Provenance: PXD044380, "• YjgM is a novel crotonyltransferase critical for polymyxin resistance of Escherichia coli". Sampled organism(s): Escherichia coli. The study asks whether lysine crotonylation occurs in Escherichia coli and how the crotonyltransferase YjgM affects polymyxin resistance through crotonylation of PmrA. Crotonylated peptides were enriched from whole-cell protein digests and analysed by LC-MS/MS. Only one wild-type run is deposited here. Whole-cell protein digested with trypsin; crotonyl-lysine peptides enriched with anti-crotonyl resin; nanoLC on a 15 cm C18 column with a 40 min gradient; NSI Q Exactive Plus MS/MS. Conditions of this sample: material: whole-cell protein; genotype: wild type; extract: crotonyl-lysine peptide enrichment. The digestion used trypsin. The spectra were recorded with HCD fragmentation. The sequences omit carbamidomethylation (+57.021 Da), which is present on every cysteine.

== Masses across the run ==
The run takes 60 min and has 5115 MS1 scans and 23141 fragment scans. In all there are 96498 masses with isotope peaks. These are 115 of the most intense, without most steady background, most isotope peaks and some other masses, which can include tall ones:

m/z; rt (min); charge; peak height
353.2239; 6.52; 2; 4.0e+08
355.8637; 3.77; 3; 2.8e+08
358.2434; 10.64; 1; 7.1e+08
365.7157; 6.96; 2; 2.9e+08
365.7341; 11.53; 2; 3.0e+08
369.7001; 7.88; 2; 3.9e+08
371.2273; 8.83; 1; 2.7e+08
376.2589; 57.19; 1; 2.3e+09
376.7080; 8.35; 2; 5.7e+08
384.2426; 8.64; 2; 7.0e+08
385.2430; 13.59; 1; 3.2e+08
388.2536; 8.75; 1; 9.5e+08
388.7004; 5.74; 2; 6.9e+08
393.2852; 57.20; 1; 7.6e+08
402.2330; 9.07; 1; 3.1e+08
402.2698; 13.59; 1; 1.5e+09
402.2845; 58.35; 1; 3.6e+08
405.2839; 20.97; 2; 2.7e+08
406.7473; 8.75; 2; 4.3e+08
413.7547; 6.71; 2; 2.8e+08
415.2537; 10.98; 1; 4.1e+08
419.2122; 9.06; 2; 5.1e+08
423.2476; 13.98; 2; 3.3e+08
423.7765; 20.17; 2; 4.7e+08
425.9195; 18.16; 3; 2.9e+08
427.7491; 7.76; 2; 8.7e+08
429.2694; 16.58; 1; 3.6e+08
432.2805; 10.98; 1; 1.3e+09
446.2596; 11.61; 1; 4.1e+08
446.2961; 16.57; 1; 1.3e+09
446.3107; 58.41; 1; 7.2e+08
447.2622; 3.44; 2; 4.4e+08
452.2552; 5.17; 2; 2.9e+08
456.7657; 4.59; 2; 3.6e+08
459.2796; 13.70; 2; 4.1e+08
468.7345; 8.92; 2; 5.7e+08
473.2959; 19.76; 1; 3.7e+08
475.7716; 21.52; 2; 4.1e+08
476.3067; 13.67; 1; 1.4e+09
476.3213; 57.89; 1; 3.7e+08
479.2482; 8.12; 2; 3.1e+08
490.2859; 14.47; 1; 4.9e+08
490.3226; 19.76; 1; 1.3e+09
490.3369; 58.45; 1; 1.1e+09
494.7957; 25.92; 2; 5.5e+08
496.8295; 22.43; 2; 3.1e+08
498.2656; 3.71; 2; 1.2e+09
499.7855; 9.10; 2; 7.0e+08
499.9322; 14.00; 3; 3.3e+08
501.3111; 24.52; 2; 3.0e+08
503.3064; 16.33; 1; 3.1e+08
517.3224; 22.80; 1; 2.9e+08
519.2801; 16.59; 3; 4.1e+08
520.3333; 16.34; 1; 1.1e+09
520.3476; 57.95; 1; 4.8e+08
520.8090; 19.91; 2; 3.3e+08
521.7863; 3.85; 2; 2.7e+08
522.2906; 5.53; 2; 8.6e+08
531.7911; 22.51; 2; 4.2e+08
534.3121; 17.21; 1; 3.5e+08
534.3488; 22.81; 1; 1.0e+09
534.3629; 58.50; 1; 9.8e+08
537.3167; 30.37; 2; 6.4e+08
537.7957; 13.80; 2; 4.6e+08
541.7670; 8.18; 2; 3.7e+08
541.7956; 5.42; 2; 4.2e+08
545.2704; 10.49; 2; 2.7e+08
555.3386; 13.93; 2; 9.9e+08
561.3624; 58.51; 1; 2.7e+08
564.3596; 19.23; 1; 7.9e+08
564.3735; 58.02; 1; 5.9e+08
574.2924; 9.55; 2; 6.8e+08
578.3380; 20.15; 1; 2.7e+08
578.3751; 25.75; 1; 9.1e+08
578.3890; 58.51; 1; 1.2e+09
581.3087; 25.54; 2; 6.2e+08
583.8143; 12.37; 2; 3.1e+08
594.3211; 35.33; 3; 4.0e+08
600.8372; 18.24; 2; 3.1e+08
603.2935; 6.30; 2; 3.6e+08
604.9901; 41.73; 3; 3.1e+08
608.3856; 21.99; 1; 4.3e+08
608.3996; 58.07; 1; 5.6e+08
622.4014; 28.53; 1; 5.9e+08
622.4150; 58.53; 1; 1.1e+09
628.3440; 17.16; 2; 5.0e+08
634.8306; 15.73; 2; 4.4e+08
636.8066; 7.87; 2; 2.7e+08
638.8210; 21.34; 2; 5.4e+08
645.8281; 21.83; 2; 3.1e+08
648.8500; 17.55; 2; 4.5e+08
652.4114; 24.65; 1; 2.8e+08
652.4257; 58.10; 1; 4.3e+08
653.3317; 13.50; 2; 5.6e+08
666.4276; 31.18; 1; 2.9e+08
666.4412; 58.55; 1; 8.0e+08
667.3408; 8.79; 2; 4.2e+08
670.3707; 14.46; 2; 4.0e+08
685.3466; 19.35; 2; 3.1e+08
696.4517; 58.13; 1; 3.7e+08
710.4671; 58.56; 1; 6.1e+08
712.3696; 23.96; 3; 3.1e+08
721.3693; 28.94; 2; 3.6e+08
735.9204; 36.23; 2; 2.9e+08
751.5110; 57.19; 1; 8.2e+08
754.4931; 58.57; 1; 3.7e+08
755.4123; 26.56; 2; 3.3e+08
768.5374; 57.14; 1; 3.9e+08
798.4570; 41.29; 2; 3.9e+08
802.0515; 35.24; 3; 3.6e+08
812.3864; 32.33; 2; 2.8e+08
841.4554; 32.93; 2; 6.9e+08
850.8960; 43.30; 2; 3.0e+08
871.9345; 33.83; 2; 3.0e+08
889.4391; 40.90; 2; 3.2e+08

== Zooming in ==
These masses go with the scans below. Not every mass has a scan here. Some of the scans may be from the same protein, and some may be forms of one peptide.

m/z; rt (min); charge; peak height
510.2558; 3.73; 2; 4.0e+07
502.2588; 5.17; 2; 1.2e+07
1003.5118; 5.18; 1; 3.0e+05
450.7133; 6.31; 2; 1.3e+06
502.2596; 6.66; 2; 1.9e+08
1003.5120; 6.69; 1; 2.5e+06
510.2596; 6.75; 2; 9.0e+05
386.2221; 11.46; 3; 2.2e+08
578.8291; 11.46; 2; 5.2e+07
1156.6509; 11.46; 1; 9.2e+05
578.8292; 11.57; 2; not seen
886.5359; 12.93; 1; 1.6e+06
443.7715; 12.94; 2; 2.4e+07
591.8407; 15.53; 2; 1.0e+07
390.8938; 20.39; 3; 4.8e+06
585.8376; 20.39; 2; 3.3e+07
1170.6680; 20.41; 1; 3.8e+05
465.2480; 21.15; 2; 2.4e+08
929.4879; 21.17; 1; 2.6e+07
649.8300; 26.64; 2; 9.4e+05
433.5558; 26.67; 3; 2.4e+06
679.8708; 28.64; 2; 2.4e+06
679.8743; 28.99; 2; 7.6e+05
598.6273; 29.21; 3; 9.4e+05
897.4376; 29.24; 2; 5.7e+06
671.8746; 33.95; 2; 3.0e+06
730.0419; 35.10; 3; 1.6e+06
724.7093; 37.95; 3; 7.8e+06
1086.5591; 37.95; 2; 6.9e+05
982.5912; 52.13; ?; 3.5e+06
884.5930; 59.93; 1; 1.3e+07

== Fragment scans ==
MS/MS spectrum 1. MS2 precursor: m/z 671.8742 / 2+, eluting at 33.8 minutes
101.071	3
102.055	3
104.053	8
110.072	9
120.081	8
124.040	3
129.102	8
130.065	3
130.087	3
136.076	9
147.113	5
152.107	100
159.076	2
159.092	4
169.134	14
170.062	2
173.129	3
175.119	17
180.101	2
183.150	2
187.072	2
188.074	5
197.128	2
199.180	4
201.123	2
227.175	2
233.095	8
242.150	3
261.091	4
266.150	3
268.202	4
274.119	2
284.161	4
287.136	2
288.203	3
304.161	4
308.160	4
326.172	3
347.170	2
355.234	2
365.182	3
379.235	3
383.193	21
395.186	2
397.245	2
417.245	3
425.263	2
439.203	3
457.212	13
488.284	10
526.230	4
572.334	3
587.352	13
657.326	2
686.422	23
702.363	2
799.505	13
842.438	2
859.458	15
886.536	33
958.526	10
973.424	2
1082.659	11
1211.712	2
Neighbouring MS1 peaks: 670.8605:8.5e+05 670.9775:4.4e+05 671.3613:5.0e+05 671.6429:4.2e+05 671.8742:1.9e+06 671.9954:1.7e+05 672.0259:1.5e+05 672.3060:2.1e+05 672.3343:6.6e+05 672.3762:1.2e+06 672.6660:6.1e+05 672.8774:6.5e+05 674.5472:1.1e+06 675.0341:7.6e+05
First choice: MEK[+68.0262]SIVVAIER - near certain, 99%
Annotated peaks: imm(E) = 102.055, imm(M) = 104.053, y1 = 175.119, a2 = 233.095, b2 = 261.091, y2-NH3 = 287.136, y2 = 304.161, internal-K[+68.0262]SI-H2O = 379.235, internal-K[+68.0262]SI = 397.245, y3 = 417.245, b3-H2O = 439.203, b3 = 457.212, y4 = 488.284, b4-H2O = 526.230, y5 = 587.352, b5 = 657.326, y6 = 686.422, y7 = 799.505, y8 = 886.536, y9 = 1082.659, y10 = 1211.712

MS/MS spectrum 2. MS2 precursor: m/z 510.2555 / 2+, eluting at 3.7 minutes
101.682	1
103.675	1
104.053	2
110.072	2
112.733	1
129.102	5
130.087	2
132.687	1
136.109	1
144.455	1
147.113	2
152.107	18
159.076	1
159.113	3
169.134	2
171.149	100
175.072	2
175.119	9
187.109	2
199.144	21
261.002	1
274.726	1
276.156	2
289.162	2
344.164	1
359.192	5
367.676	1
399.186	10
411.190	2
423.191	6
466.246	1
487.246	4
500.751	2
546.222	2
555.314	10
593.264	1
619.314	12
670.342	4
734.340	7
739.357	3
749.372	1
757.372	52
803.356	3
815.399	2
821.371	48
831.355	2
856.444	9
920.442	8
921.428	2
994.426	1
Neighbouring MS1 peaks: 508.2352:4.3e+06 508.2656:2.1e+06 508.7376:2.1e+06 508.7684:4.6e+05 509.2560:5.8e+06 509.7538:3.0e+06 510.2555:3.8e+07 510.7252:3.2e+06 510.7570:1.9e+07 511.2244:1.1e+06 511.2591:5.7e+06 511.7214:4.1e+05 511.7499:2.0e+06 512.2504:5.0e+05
First choice: VVSDK[+68.0262]M[+15.9949]EK - near certain, 99%
Annotated peaks: imm(M) = 104.053, y1-H2O = 129.102, y1-NH3 = 130.087, y1 = 147.113, internal-VS-CO = 159.113, a2 = 171.149, internal-VS = 187.109, b2 = 199.144, y2 = 276.156, internal-K[+68.0262]M[+15.9949] = 344.164, y3-CH4SO = 359.192, y5^2 = 367.676, internal-SDK[+68.0262] = 399.186, y6^2 = 411.190, y3 = 423.191, internal-SDK[+68.0262]M[+15.9949] = 546.222, y4-CH4SO = 555.314, y4 = 619.314, y5-CH4SO = 670.342, y5 = 734.340, y6-CH4SO = 757.372, y6-H2O = 803.356, y6 = 821.371, y7-CH4SO = 856.444, y7 = 920.442

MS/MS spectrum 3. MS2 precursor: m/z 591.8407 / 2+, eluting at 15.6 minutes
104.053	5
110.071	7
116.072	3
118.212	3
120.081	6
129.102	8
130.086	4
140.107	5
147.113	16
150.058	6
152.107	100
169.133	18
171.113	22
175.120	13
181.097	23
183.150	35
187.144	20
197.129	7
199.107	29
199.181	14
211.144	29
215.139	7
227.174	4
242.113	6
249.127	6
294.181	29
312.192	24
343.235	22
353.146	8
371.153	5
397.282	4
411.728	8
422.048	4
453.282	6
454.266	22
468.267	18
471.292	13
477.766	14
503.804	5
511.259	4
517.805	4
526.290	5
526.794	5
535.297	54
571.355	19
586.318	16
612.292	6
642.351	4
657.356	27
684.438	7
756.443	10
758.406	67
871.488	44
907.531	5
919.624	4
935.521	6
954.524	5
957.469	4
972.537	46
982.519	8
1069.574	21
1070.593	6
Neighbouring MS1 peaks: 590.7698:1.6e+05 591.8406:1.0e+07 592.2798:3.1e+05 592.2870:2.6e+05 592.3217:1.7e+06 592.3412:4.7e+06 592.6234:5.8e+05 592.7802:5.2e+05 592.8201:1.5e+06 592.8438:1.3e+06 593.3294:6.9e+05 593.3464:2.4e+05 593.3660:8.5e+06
First choice: LPTLTADQK[+68.0262]K - near certain, 98%
Annotated peaks: y1-H2O = 129.102, y1-NH3 = 130.086, y1 = 147.113, internal-PT-CO = 171.113, internal-PT-H2O = 181.097, a2 = 183.150, internal-TL-CO = 187.144, internal-TL-H2O = 197.129, internal-PT = 199.107, b2 = 211.144, internal-TL = 215.139, b3-H2O = 294.181, b3 = 312.192, y2 = 343.235, y3-H2O = 453.282, y3-NH3 = 454.266, y3 = 471.292, y8-H2O^2 = 477.766, y9-H2O^2 = 526.290, y9-H2O^2 13C = 526.794, y9^2 = 535.297, y4 = 586.318, y5 = 657.356, y6 = 758.406, y7 = 871.488, y8-H2O = 954.524, y8 = 972.537

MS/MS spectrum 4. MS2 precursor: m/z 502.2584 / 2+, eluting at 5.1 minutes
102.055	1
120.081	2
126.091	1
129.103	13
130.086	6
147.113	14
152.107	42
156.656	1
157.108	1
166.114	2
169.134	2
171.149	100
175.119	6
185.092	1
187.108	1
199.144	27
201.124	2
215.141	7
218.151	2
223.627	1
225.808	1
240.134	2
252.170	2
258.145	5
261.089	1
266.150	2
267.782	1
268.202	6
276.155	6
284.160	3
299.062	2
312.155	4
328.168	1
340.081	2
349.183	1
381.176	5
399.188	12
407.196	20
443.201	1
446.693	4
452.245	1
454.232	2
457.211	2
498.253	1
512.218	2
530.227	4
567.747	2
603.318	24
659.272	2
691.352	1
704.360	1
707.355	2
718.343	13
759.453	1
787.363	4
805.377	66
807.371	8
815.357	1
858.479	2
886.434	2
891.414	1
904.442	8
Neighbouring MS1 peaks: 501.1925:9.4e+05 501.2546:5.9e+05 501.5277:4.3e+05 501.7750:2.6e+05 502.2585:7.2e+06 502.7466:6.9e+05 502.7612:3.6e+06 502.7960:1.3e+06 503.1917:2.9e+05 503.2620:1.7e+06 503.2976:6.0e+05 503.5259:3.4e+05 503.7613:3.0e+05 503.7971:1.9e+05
Relative to scan 2, this peptide measures about 15.99 Da lighter. Recurring here: that scan's b2, y1 and y2. Moved by the same mass: that scan's y3 to 407.196, y4 to 603.318, y5 to 718.343, y6 to 805.377, y7 to 904.442.
First choice: VVSDK[+68.0262]MEK - near certain, 99%
Annotated peaks: imm(E) = 102.055, y1-H2O = 129.103, y1-NH3 = 130.086, y1 = 147.113, a2 = 171.149, internal-VS = 187.108, b2 = 199.144, y2-H2O = 258.145, internal-ME = 261.089, y2 = 276.155, internal-DK[+68.0262]-CO = 284.160, internal-DK[+68.0262] = 312.155, internal-K[+68.0262]M = 328.168, internal-SDK[+68.0262]-H2O = 381.176, internal-SDK[+68.0262] = 399.188, y3 = 407.196, internal-K[+68.0262]ME = 457.211, internal-VSDK[+68.0262] = 498.253, internal-SDK[+68.0262]M = 530.227, y4 = 603.318, y5 = 718.343, y6-H2O = 787.363, y6 = 805.377, y7-H2O = 886.434, y7 = 904.442

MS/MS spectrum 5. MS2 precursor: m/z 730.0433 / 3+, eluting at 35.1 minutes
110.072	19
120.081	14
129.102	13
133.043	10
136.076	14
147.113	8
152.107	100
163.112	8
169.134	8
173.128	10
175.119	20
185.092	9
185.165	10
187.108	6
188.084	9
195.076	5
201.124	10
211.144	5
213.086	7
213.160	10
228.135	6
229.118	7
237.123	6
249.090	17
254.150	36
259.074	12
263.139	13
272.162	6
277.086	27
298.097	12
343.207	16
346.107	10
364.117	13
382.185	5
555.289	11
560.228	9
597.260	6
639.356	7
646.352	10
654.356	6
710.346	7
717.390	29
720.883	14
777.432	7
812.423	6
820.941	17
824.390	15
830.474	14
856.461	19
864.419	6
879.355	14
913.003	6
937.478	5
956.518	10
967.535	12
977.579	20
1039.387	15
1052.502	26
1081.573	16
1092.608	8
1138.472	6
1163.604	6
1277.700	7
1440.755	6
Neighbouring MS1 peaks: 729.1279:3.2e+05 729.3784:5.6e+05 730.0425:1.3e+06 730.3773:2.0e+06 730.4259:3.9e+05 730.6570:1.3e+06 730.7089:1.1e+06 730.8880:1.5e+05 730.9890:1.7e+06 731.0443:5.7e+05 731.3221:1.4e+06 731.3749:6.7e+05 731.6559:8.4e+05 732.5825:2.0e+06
First choice: M[+15.9949]ESLASLYK[+68.0262]NHIATLQER - near certain, 99%
Annotated peaks: imm(H) = 110.072, imm(Y) = 136.076, y1 = 175.119, b2-CH4SO = 213.086, a2 = 249.090, internal-SLA-H2O = 254.150, b2-H2O = 259.074, internal-SLA = 272.162, b2 = 277.086, b3-H2O = 346.107, b3 = 364.117, y10^2 = 639.356, y5 = 646.352, y6 = 717.390, y11^2 = 720.883, y12^2 = 777.432, y13-NH3^2 = 812.423, y13^2 = 820.941, y7 = 830.474, y14^2 = 856.461, y15^2 = 913.003, y16^2 = 956.518, y8 = 967.535, y9 = 1081.573, y10 = 1277.700, y11 = 1440.755

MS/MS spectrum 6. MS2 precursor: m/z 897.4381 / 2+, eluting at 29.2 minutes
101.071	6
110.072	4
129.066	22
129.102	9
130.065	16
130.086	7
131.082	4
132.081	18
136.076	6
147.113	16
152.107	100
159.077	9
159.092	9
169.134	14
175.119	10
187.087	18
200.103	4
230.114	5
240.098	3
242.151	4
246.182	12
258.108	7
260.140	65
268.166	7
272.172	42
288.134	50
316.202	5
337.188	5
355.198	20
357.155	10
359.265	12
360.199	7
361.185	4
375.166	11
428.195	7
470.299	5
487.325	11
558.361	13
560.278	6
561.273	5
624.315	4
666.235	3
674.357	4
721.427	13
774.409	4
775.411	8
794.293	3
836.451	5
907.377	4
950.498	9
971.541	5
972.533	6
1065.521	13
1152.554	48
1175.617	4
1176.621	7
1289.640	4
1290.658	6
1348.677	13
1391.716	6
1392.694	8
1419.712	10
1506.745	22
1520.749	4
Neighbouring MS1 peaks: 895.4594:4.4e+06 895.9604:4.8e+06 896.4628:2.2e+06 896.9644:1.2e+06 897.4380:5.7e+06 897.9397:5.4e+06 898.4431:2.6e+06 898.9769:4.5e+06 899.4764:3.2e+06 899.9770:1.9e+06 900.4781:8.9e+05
First choice: TWSAK[+68.0262]SDNDYAQLVK - near certain, 99%
Annotated peaks: imm(Q) = 101.071, y1-H2O = 129.102, y1-NH3 = 130.086, internal-SA-CO = 131.082, imm(Y) = 136.076, y1 = 147.113, internal-SA = 159.077, imm(W) = 159.092, internal-AQ = 200.103, internal-QL = 242.151, y2 = 246.182, a2 = 260.140, internal-AK[+68.0262] = 268.166, b2 = 288.134, internal-SAK[+68.0262]-H2O = 337.188, internal-SAK[+68.0262] = 355.198, b3-H2O = 357.155, y3 = 359.265, b3 = 375.166, b4-H2O = 428.195, y4-NH3 = 470.299, y4 = 487.325, y5 = 558.361, b5-H2O = 624.315, y6 = 721.427, y7 = 836.451, y8 = 950.498, y9 = 1065.521, y10 = 1152.554, y11 = 1348.677, y12 = 1419.712, y13 = 1506.745

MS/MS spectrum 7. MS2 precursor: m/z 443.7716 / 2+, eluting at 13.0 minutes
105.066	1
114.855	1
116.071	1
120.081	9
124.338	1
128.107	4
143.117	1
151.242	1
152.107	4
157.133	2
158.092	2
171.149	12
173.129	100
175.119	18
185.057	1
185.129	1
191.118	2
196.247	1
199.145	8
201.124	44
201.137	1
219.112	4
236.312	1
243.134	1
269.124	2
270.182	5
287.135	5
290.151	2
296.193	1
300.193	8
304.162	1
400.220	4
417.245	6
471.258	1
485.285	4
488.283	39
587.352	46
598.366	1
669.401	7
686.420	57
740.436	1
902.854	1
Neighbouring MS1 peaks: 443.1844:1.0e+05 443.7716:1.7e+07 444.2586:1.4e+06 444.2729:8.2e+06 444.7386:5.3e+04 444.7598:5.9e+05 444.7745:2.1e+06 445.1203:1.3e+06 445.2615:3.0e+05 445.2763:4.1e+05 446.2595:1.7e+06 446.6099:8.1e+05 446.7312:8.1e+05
Against scan 1, the neutral mass is about 456.21 Da lighter. The peaks in common include that scan's y1, y2, y3, y4, y5 and y6. Shifted by that mass: that scan's b5 to 201.124 (b2 here).
First choice: SIVVAIER - near certain, 99%
Annotated peaks: internal-AI-CO = 157.133, y1-NH3 = 158.092, internal-VV-CO = 171.149, a2 = 173.129, y1 = 175.119, internal-AI = 185.129, internal-VV = 199.145, b2 = 201.124, internal-IE = 243.134, internal-VVA = 270.182, y2-NH3 = 287.135, b3 = 300.193, y2 = 304.162, y3-NH3 = 400.220, y3 = 417.245, y4-NH3 = 471.258, y4 = 488.283, y5 = 587.352, y6 = 686.420

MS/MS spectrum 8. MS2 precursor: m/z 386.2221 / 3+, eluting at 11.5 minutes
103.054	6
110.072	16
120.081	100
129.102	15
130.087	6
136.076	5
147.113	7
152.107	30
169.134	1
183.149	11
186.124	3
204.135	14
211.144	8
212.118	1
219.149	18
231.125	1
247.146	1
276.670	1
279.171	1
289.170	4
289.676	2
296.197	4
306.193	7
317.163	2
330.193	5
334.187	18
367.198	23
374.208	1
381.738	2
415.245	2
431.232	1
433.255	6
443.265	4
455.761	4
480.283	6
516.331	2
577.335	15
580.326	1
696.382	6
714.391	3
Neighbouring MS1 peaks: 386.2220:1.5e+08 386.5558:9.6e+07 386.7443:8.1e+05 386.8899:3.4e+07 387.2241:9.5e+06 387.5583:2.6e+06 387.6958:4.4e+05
First choice: FVK[+68.0262]HPIYGK - near certain, 99%
Annotated peaks: imm(H) = 110.072, imm(F) = 120.081, y1-H2O = 129.102, y1-NH3 = 130.087, imm(Y) = 136.076, y1 = 147.113, internal-PI-CO = 183.149, y2-H2O = 186.124, y2 = 204.135, internal-PI = 211.144, a2 = 219.149, b2 = 247.146, y5^2 = 289.170, internal-VK[+68.0262] = 296.197, internal-K[+68.0262]H-CO = 306.193, internal-K[+68.0262]H = 334.187, y3 = 367.198, internal-PIY = 374.208, internal-PIYG = 431.232, internal-VK[+68.0262]H = 433.255, b3 = 443.265, y7^2 = 455.761, y4 = 480.283, y5 = 577.335, b4 = 580.326, y6 = 714.391

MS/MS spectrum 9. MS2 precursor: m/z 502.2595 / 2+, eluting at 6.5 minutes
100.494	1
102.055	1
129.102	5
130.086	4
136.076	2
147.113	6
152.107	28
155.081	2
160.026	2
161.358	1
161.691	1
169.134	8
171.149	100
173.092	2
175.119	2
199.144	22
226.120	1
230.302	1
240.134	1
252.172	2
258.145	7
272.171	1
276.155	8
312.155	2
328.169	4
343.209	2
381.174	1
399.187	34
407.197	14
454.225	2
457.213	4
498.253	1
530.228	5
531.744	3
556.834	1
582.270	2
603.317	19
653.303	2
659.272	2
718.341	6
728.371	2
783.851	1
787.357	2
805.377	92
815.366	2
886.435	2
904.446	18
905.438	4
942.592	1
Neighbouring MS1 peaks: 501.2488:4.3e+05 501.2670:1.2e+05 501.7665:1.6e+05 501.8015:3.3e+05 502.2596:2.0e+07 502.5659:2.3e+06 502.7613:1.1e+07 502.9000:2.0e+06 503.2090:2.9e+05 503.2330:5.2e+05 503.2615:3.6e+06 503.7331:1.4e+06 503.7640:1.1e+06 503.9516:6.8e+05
The same precursor as scan 4. Recurring here: that scan's b2, y1, y2, y3, y4, y5, y6 and y7.
First choice: VVSDK[+68.0262]MEK - near certain, 99%
Annotated peaks: imm(E) = 102.055, y1-H2O = 129.102, y1-NH3 = 130.086, y1 = 147.113, a2 = 171.149, b2 = 199.144, y2-H2O = 258.145, y2 = 276.155, internal-DK[+68.0262] = 312.155, internal-K[+68.0262]M = 328.169, internal-SDK[+68.0262] = 399.187, y3 = 407.197, internal-K[+68.0262]ME = 457.213, internal-VSDK[+68.0262] = 498.253, internal-SDK[+68.0262]M = 530.228, y4 = 603.317, y5 = 718.341, b6 = 728.371, y6 = 805.377, y7-H2O = 886.435, y7 = 904.446

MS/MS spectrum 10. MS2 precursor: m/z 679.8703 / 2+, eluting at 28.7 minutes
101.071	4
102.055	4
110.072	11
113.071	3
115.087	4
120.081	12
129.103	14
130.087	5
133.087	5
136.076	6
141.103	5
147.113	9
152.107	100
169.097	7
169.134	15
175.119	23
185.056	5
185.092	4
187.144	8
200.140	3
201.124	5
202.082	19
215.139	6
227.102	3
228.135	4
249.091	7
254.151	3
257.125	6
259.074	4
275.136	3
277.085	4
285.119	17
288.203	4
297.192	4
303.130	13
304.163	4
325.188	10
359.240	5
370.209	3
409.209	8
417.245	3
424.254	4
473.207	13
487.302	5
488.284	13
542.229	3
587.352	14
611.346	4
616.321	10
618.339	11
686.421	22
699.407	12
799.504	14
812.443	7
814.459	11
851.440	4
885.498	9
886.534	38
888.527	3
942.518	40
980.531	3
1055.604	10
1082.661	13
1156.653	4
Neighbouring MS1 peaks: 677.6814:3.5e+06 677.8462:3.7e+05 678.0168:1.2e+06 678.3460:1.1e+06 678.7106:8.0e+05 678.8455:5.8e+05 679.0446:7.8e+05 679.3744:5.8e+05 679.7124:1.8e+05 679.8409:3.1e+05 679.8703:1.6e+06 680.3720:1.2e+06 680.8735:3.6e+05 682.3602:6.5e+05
Relative to scan 1, this peptide measures about 15.99 Da heavier. Shared peaks include that scan's y2, y3, y4, y5, y6, y7, y8 and y9. Moved by the same mass: that scan's b2 to 277.085, b3 to 473.207.
First choice: M[+15.9949]EK[+68.0262]SIVVAIER - near certain, 99%
Annotated peaks: imm(E) = 102.055, y1 = 175.119, a2 = 249.091, b2-H2O = 259.074, b2 = 277.085, y2 = 304.163, b3-CH4SO = 409.209, y3 = 417.245, b3 = 473.207, y4 = 488.284, b4-H2O = 542.229, y5 = 587.352, y6 = 686.421, y7 = 799.504, y8 = 886.534, y9 = 1082.661

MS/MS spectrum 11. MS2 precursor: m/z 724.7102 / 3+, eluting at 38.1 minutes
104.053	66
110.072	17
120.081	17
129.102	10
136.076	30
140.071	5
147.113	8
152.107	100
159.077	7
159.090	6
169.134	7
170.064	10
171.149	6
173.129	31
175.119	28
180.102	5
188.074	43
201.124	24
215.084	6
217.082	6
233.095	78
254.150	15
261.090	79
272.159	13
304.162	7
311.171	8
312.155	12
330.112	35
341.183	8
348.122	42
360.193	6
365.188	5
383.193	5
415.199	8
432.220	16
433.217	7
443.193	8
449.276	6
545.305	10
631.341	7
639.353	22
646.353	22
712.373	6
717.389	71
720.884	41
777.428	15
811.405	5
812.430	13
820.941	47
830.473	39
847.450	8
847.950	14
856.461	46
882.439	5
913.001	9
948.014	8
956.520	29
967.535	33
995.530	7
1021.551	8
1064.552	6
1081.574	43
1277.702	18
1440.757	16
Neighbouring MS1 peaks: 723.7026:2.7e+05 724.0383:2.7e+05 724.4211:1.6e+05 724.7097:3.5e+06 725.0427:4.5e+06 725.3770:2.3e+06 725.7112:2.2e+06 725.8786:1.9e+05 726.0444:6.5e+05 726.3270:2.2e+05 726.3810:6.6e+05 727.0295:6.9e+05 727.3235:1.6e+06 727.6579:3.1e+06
Relative to scan 5, this peptide measures about 16.00 Da lighter. Shared peaks include scan 5's y10^2, y11, y11^2, y12^2, y13^2, y14^2, y15^2 and y16^2. Shifted by that mass: that scan's b2 to 261.090, b3 to 348.122.
First choice: MESLASLYK[+68.0262]NHIATLQER - near certain, 99%
Annotated peaks: imm(M) = 104.053, imm(H) = 110.072, imm(Y) = 136.076, internal-AS = 159.077, internal-SL-CO = 173.129, y1 = 175.119, internal-SL = 201.124, internal-ES = 217.082, a2 = 233.095, internal-SLA-H2O = 254.150, b2 = 261.090, internal-SLA = 272.159, y2 = 304.162, internal-K[+68.0262]N = 311.171, b3-H2O = 330.112, b3 = 348.122, internal-YK[+68.0262] = 360.193, y3 = 432.220, b4-H2O = 443.193, y4 = 545.305, y10^2 = 639.353, y5 = 646.353, y11-NH3^2 = 712.373, y6 = 717.389, y11^2 = 720.884, y12^2 = 777.428, y13-NH3^2 = 812.430, y13^2 = 820.941, y7 = 830.473, y14-H2O^2 = 847.450, y14-NH3^2 = 847.950, y14^2 = 856.461, y15^2 = 913.001, y16-NH3^2 = 948.014, y16^2 = 956.520, y8 = 967.535, y9-NH3 = 1064.552, y9 = 1081.574, y10 = 1277.702, y11 = 1440.757

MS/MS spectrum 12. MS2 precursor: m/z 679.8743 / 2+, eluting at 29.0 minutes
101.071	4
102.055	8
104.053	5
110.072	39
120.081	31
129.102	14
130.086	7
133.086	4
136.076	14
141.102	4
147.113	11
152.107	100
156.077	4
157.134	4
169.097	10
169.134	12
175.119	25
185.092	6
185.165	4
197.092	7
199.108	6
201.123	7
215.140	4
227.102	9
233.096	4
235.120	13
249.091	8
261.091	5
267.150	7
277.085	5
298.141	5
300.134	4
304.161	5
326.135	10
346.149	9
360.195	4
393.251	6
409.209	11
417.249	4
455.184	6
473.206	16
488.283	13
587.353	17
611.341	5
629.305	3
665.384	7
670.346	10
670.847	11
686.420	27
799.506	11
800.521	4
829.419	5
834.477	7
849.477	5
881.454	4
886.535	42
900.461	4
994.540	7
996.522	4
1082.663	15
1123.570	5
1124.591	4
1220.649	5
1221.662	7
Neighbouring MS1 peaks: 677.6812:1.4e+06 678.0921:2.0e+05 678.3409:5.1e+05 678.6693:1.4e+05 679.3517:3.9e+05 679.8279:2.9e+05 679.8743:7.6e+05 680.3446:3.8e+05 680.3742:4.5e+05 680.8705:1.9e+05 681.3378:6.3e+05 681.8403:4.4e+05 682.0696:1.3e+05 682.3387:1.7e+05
The same precursor as scan 10 and at about the same time. Recurring here: scan 10's y2, y3, y4, y5, y6, y7, y8 and y9.
First choice: M[+15.9949]EK[+68.0262]SIVVAIER - near certain, 99%
Annotated peaks: imm(E) = 102.055, imm(M) = 104.053, y1 = 175.119, a2 = 249.091, b2 = 277.085, y2 = 304.161, b3-CH4SO = 409.209, y3 = 417.249, b3 = 473.206, y4 = 488.283, y5 = 587.353, y6 = 686.420, y7 = 799.506, y8 = 886.535, y9 = 1082.663

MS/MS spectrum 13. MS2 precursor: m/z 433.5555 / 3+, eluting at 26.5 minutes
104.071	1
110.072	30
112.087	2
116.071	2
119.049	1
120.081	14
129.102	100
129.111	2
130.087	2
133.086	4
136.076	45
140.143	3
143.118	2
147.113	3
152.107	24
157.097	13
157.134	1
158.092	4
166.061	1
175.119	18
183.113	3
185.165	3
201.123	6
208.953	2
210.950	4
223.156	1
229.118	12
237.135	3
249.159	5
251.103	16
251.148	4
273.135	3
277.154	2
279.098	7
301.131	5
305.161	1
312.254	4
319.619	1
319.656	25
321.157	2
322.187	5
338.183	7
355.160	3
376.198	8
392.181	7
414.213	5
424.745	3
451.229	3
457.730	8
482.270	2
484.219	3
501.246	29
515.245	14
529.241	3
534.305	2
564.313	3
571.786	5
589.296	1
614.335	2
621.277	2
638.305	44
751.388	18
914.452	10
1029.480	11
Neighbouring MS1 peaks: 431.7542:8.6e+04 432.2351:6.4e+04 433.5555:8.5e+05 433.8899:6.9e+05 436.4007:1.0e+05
First choice: GVIDYLHYYR - near certain, 99%
Annotated peaks: imm(H) = 110.072, imm(R-NH3) = 112.087, a2 = 129.102, imm(Y) = 136.076, b2 = 157.097, y1-NH3 = 158.092, y1 = 175.119, internal-ID-CO = 201.123, internal-LH-CO = 223.156, internal-ID = 229.118, internal-YL-CO = 249.159, internal-DY-CO = 251.103, internal-LH = 251.148, internal-HY-CO = 273.135, internal-YL = 277.154, internal-DY = 279.098, internal-HY = 301.131, y4^2 = 319.656, y2-NH3 = 321.157, y2 = 338.183, y5^2 = 376.198, internal-IDY = 392.181, internal-YLH = 414.213, y6^2 = 457.730, y3-NH3 = 484.219, y3 = 501.246, y7^2 = 515.245, internal-DYLH = 529.241, y8^2 = 571.786, y4-NH3 = 621.277, y4 = 638.305, y5 = 751.388, y6 = 914.452, y7 = 1029.480

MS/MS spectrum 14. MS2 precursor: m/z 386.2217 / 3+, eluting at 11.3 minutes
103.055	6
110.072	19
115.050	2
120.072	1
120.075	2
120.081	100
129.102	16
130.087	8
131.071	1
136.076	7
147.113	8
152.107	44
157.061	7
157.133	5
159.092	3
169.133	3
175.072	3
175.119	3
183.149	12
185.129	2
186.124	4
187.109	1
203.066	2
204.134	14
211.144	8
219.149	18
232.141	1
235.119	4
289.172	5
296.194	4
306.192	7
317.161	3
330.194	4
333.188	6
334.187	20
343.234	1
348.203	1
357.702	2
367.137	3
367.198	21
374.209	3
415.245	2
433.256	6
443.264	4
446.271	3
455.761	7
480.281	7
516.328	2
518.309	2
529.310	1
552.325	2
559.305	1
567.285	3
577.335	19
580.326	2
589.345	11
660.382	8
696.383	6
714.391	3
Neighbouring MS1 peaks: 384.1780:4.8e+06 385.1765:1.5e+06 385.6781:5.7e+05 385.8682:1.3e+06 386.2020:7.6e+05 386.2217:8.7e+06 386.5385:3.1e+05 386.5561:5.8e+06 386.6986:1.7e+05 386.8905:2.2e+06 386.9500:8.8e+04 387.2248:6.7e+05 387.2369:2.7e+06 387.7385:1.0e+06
Same precursor as scan 8 and at about the same time. Recurring here: that scan's y1, y2, y3, y4, y5, y5^2, y6 and y7^2.
First choice: FVK[+68.0262]HPIYGK - near certain, 99%
Annotated peaks: imm(H) = 110.072, imm(F) = 120.081, y1-H2O = 129.102, y1-NH3 = 130.087, imm(Y) = 136.076, y1 = 147.113, internal-PI-CO = 183.149, y2-H2O = 186.124, y2-NH3 = 187.109, y2 = 204.134, internal-PI = 211.144, a2 = 219.149, internal-HP = 235.119, y5^2 = 289.172, internal-VK[+68.0262] = 296.194, internal-K[+68.0262]H-CO = 306.192, internal-K[+68.0262]H = 334.187, internal-HPI = 348.203, y6^2 = 357.702, y3 = 367.198, internal-PIY = 374.209, internal-VK[+68.0262]H = 433.256, b3 = 443.264, y7^2 = 455.761, y4 = 480.281, a4 = 552.325, y5 = 577.335, b4 = 580.326, y6 = 714.391

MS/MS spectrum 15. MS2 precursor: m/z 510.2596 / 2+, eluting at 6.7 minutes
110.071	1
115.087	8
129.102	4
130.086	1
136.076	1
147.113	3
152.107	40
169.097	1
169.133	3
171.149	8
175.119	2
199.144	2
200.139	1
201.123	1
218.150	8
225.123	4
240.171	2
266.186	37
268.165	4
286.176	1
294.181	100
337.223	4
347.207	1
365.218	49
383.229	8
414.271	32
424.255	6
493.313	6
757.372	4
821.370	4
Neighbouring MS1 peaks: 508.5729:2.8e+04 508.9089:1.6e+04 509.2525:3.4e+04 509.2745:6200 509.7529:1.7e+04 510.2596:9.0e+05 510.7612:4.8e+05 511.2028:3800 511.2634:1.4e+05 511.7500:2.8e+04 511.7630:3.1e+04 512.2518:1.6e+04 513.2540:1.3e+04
Same precursor as scan 2, but 3 min later. Recurring here: that scan's b2, y1 and y6.
First choice: VVSDK[+68.0262]M[+15.9949]EK - very likely, 90%
Annotated peaks: y1-H2O = 129.102, y1-NH3 = 130.086, y1 = 147.113, a2 = 171.149, b2 = 199.144, b3-H2O = 268.165, b3 = 286.176, y6-CH4SO = 757.372, y6 = 821.370

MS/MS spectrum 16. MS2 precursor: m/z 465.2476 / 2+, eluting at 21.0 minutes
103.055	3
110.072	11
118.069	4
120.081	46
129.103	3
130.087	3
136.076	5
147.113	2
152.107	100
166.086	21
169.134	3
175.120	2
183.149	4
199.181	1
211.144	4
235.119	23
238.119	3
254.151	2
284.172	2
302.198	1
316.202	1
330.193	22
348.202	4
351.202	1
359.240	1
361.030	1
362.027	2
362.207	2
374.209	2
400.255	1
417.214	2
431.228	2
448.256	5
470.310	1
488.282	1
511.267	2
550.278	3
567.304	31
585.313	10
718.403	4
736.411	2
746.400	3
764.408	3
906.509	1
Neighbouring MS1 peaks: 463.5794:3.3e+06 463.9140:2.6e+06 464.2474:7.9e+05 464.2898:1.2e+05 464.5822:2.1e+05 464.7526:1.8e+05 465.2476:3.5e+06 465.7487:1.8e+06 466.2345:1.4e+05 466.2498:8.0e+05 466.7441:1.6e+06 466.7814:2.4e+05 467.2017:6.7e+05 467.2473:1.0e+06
First choice: HPIYGK[+68.0262]F - very likely, 90%
Annotated peaks: imm(H) = 110.072, imm(F) = 120.081, imm(Y) = 136.076, y1 = 166.086, internal-PI-CO = 183.149, internal-PI = 211.144, b2 = 235.119, internal-GK[+68.0262] = 254.151, b3-H2O = 330.193, b3 = 348.202, y2 = 362.207, internal-PIY = 374.209, internal-YGK[+68.0262] = 417.214, internal-PIYG = 431.228, b4 = 511.267, b5-H2O = 550.278, a6 = 736.411, b6-H2O = 746.400, b6 = 764.408

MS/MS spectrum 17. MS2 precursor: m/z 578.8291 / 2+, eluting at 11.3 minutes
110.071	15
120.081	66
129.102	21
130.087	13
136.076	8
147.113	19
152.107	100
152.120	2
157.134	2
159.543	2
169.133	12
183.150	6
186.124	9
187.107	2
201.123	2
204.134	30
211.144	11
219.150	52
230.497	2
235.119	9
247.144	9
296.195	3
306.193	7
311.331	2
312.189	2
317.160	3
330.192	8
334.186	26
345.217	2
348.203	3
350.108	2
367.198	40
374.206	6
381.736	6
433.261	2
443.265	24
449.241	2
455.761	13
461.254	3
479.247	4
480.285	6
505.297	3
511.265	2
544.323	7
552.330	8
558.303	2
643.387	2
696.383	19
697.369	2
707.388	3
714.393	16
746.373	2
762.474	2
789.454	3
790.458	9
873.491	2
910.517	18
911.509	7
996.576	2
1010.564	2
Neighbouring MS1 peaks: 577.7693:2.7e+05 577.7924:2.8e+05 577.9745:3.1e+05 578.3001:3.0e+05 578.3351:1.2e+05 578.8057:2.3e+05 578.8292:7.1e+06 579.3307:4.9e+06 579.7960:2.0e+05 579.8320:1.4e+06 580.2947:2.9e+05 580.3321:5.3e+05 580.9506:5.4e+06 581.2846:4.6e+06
Same neutral mass as scan 14, at another charge and at about the same time. Shared peaks include that scan's b3, y1, y2, y3, y4, y6 and y7^2.
First choice: FVK[+68.0262]HPIYGK - near certain, 99%
Annotated peaks: imm(H) = 110.071, imm(F) = 120.081, y1-H2O = 129.102, y1-NH3 = 130.087, imm(Y) = 136.076, y1 = 147.113, internal-PI-CO = 183.150, y2-H2O = 186.124, y2-NH3 = 187.107, y2 = 204.134, internal-PI = 211.144, a2 = 219.150, internal-HP = 235.119, b2 = 247.144, internal-VK[+68.0262] = 296.195, internal-K[+68.0262]H-CO = 306.193, internal-K[+68.0262]H = 334.186, internal-HPI = 348.203, y3 = 367.198, internal-PIY = 374.206, b3 = 443.265, y7^2 = 455.761, y4 = 480.285, y8^2 = 505.297, internal-HPIY = 511.265, internal-K[+68.0262]HPI = 544.323, y6-NH3 = 697.369, y6 = 714.393, b6 = 790.458, y7 = 910.517

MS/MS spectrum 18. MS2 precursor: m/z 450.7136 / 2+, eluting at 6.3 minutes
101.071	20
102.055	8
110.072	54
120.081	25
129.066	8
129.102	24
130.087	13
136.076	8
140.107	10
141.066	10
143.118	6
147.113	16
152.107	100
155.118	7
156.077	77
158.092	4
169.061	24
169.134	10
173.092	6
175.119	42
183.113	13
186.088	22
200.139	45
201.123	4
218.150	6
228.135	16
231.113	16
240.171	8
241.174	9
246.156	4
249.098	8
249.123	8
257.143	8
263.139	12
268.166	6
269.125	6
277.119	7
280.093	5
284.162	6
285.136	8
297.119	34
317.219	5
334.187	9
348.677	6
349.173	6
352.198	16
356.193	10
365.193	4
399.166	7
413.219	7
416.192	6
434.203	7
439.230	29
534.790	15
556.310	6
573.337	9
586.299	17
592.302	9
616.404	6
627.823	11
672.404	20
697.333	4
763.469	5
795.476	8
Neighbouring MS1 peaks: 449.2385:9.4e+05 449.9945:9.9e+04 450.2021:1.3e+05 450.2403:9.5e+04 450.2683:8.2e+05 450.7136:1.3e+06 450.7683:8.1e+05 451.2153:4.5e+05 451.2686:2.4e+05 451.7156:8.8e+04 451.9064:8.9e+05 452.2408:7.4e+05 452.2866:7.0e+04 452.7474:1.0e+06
First choice: EGQFSK[+68.0262]H - very likely, 90%
Annotated peaks: imm(Q) = 101.071, a1 = 102.055, imm(H) = 110.072, imm(F) = 120.081, y1 = 156.077, b2-H2O = 169.061, y4-NH3^2 = 285.136, b3-H2O = 297.119, y2-H2O = 334.187, y5-H2O^2 = 348.677, y5-NH3^2 = 349.173, y2 = 352.198, y3 = 439.230, y4 = 586.299, y5-NH3 = 697.333

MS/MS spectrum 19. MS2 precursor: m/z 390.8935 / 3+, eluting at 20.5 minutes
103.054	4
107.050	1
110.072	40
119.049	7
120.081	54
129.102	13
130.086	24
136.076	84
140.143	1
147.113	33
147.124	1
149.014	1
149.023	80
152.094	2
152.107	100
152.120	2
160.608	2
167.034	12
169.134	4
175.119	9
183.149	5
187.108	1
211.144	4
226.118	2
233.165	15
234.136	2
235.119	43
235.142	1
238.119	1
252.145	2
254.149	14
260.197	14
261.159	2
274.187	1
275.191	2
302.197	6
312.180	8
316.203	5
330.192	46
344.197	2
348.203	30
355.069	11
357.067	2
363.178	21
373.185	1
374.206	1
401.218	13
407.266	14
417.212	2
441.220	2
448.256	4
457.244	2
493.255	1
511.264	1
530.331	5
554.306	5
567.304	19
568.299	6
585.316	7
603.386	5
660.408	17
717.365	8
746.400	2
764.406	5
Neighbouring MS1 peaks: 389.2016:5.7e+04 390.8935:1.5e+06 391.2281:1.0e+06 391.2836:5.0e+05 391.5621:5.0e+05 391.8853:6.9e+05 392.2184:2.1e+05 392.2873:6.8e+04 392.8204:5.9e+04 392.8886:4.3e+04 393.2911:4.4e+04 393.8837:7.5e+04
Against scan 16, this peptide measures about 241.18 Da heavier. The peaks in common include scan 16's b2, b3, b4 and b6. Moved by the same mass: that scan's y1 to 407.266 (y3 here), y2 to 603.386 (y4 here).
First choice: HPIYGK[+68.0262]FIK - near certain, 99%
Annotated peaks: imm(H) = 110.072, imm(F) = 120.081, y1-H2O = 129.102, y1-NH3 = 130.086, imm(Y) = 136.076, y1 = 147.113, internal-PI-CO = 183.149, internal-PI = 211.144, internal-FI-CO = 233.165, b2 = 235.119, internal-GK[+68.0262] = 254.149, y2 = 260.197, internal-FI = 261.159, y4^2 = 302.197, internal-K[+68.0262]F-CO = 316.203, b3-H2O = 330.192, internal-K[+68.0262]F = 344.197, b3 = 348.203, internal-PIY = 374.206, internal-GK[+68.0262]F = 401.218, y3 = 407.266, internal-YGK[+68.0262] = 417.212, b4-H2O = 493.255, b4 = 511.264, y4 = 603.386, y5 = 660.408, b6-H2O = 746.400, b6 = 764.406

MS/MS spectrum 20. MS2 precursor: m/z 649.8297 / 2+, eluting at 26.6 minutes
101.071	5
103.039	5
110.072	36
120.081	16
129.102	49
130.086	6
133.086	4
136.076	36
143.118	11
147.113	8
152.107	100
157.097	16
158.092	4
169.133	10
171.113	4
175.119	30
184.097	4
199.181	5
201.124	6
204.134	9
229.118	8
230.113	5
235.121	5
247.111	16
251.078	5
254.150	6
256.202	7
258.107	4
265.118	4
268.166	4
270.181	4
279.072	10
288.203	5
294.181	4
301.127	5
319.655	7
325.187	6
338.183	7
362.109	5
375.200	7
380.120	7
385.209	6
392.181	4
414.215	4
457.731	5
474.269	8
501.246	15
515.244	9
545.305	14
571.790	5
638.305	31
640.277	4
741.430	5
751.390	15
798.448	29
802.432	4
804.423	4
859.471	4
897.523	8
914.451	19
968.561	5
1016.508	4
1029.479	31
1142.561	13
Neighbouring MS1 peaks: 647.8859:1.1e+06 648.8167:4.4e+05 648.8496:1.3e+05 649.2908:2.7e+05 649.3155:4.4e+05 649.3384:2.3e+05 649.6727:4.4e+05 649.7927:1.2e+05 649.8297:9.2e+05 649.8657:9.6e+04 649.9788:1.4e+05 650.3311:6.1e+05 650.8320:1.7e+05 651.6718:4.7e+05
The same neutral mass as scan 13, at another charge and at about the same time. Shared peaks include scan 13's y3, y4, y5, y6, y6^2, y7, y7^2 and y8^2.
First choice: GVIDYLHYYR - near certain, 99%
Annotated peaks: imm(H) = 110.072, a2 = 129.102, imm(Y) = 136.076, b2 = 157.097, y1-NH3 = 158.092, y1 = 175.119, internal-ID-CO = 201.124, internal-ID = 229.118, b3 = 270.181, y2 = 338.183, b4 = 385.209, internal-IDY = 392.181, internal-YLH = 414.215, y6^2 = 457.731, y3 = 501.246, y7^2 = 515.244, y8^2 = 571.790, y4 = 638.305, y5 = 751.390, y6 = 914.451, y7 = 1029.479, y8 = 1142.561

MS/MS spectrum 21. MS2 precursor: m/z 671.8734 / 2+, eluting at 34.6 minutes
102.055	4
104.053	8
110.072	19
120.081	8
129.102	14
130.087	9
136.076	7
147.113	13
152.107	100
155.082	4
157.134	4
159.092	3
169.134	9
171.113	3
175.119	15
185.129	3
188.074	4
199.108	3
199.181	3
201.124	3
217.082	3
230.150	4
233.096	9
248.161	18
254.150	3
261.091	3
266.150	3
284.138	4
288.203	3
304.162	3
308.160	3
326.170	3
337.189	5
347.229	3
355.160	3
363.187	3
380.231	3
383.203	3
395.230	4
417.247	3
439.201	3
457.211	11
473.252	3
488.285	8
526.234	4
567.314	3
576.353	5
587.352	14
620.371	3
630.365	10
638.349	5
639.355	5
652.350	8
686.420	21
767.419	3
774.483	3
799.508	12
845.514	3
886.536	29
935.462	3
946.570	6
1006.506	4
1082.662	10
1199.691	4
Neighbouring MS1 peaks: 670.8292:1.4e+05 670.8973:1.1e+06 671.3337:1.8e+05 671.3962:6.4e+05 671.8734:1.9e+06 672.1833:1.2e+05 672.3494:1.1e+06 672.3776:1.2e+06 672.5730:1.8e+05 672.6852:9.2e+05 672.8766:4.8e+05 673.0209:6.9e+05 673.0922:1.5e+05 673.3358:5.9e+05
Same precursor as scan 1. Recurring here: that scan's y2, y3, y4, y5, y6, y7, y8 and y9.
First choice: MEK[+68.0262]SIVVAIER - near certain, 99%
Annotated peaks: imm(E) = 102.055, imm(M) = 104.053, y1 = 175.119, a2 = 233.096, b2 = 261.091, y2 = 304.162, y3 = 417.247, b3-H2O = 439.201, b3 = 457.211, y4 = 488.285, b4-H2O = 526.234, y5 = 587.352, y6 = 686.420, y7 = 799.508, y8 = 886.536, y9 = 1082.662

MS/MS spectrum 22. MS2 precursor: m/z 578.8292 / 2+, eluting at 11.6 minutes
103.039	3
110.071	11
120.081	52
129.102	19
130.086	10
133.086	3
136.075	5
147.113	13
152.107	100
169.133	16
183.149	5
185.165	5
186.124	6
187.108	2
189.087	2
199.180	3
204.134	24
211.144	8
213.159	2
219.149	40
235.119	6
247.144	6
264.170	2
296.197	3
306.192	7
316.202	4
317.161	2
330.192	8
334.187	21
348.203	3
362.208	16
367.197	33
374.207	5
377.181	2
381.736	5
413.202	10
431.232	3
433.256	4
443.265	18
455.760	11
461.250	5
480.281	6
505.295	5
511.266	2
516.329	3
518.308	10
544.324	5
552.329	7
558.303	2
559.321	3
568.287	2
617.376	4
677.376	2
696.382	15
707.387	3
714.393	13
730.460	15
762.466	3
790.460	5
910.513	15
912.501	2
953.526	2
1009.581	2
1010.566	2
The same precursor as scan 17 and at about the same time. The peaks in common include scan 17's y1, y2, y3, y4, y6, y7, y7^2 and y8^2.
First choice: FVK[+68.0262]HPIYGK - near certain, 99%
Annotated peaks: imm(H) = 110.071, imm(F) = 120.081, y1-H2O = 129.102, y1-NH3 = 130.086, imm(Y) = 136.075, y1 = 147.113, internal-PI-CO = 183.149, y2-H2O = 186.124, y2-NH3 = 187.108, y2 = 204.134, internal-PI = 211.144, a2 = 219.149, internal-HP = 235.119, b2 = 247.144, internal-VK[+68.0262] = 296.197, internal-K[+68.0262]H-CO = 306.192, internal-K[+68.0262]H = 334.187, internal-HPI = 348.203, y3 = 367.197, internal-PIY = 374.207, internal-PIYG = 431.232, internal-VK[+68.0262]H = 433.256, b3 = 443.265, y7^2 = 455.760, y4 = 480.281, y8^2 = 505.295, internal-HPIY = 511.266, internal-K[+68.0262]HPI = 544.324, b5 = 677.376, y6 = 714.393, a6 = 762.466, b6 = 790.460, y7 = 910.513, b7 = 953.526, y8 = 1009.581

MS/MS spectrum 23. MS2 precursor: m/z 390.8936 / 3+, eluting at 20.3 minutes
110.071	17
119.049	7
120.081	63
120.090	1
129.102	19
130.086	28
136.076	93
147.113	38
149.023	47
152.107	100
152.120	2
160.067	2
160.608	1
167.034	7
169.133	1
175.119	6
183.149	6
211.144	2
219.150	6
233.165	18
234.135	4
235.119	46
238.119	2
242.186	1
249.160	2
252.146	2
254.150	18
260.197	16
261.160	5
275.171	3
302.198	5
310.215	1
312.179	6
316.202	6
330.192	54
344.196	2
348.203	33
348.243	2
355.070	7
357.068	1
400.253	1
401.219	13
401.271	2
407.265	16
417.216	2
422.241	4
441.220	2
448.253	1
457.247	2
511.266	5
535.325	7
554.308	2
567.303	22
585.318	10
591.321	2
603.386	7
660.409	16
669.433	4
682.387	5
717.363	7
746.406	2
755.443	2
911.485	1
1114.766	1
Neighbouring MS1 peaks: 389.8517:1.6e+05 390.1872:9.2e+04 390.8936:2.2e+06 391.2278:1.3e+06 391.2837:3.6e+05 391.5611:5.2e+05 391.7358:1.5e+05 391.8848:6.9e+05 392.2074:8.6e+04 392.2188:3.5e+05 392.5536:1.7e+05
Same precursor as scan 19 and at about the same time. The peaks in common include that scan's b3, b4, y1, y2, y3, y4, y4^2 and y5.
First choice: HPIYGK[+68.0262]FIK - near certain, 99%
Annotated peaks: imm(H) = 110.071, imm(F) = 120.081, y1-H2O = 129.102, y1-NH3 = 130.086, imm(Y) = 136.076, y1 = 147.113, internal-PI-CO = 183.149, internal-PI = 211.144, internal-FI-CO = 233.165, b2 = 235.119, y2-H2O = 242.186, internal-GK[+68.0262] = 254.150, y2 = 260.197, internal-FI = 261.160, y4^2 = 302.198, internal-K[+68.0262]F-CO = 316.202, b3-H2O = 330.192, internal-K[+68.0262]F = 344.196, b3 = 348.203, internal-GK[+68.0262]F = 401.219, y3 = 407.265, internal-YGK[+68.0262] = 417.216, b4 = 511.266, y4 = 603.386, y5 = 660.409, b7 = 911.485

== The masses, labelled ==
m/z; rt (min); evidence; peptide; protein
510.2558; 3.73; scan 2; VVSDK[+68.0262]M[+15.9949]EK; rpsQ
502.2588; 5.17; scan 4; VVSDK[+68.0262]MEK; rpsQ
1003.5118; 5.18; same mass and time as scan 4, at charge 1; VVSDK[+68.0262]MEK; rpsQ
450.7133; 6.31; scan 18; EGQFSK[+68.0262]H; pepQ
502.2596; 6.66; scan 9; VVSDK[+68.0262]MEK; rpsQ
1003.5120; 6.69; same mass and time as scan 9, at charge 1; VVSDK[+68.0262]MEK; rpsQ
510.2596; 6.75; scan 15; VVSDK[+68.0262]M[+15.9949]EK; rpsQ
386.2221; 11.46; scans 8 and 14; FVK[+68.0262]HPIYGK; rpsQ
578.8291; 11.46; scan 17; FVK[+68.0262]HPIYGK; rpsQ
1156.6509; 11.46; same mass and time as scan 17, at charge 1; FVK[+68.0262]HPIYGK; rpsQ
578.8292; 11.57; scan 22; FVK[+68.0262]HPIYGK; rpsQ
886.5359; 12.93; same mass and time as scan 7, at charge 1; SIVVAIER; rpsQ
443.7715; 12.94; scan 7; SIVVAIER; rpsQ
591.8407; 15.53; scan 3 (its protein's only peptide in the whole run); LPTLTADQK[+68.0262]K; yiaF (rests on one peptide)
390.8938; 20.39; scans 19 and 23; HPIYGK[+68.0262]FIK; rpsQ
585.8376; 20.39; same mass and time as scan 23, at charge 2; HPIYGK[+68.0262]FIK; rpsQ
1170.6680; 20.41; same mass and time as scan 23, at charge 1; HPIYGK[+68.0262]FIK; rpsQ
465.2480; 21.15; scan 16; HPIYGK[+68.0262]F; rpsQ
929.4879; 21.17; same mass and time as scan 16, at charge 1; HPIYGK[+68.0262]F; rpsQ
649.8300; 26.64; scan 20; GVIDYLHYYR; pepQ
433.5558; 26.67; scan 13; GVIDYLHYYR; pepQ
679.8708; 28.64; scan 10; M[+15.9949]EK[+68.0262]SIVVAIER; rpsQ
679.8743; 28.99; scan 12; M[+15.9949]EK[+68.0262]SIVVAIER; rpsQ
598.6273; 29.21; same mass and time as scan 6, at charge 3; TWSAK[+68.0262]SDNDYAQLVK; pepQ
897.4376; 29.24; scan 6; TWSAK[+68.0262]SDNDYAQLVK; pepQ
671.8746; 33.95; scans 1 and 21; MEK[+68.0262]SIVVAIER; rpsQ
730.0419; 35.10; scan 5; M[+15.9949]ESLASLYK[+68.0262]NHIATLQER; pepQ
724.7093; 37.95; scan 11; MESLASLYK[+68.0262]NHIATLQER; pepQ
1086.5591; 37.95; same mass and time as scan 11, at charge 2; MESLASLYK[+68.0262]NHIATLQER; pepQ
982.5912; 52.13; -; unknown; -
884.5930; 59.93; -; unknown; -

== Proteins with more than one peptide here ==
- Scans 1, 2, 4, 7, 8, 9, 10, 12, 14, 15, 16, 17, 19, 21, 22 and 23: 6 peptides of Small ribosomal subunit protein uS17 (rpsQ, P0AG65). These scans cover residues 12-39 of its 84 residues.
- Scans 5, 6, 11, 13, 18 and 20: 4 peptides of Xaa-Pro dipeptidase (pepQ, Q8X8I1). These scans cover residues 1-18, 150-159, 261-275 and 399-405 of its 443 residues.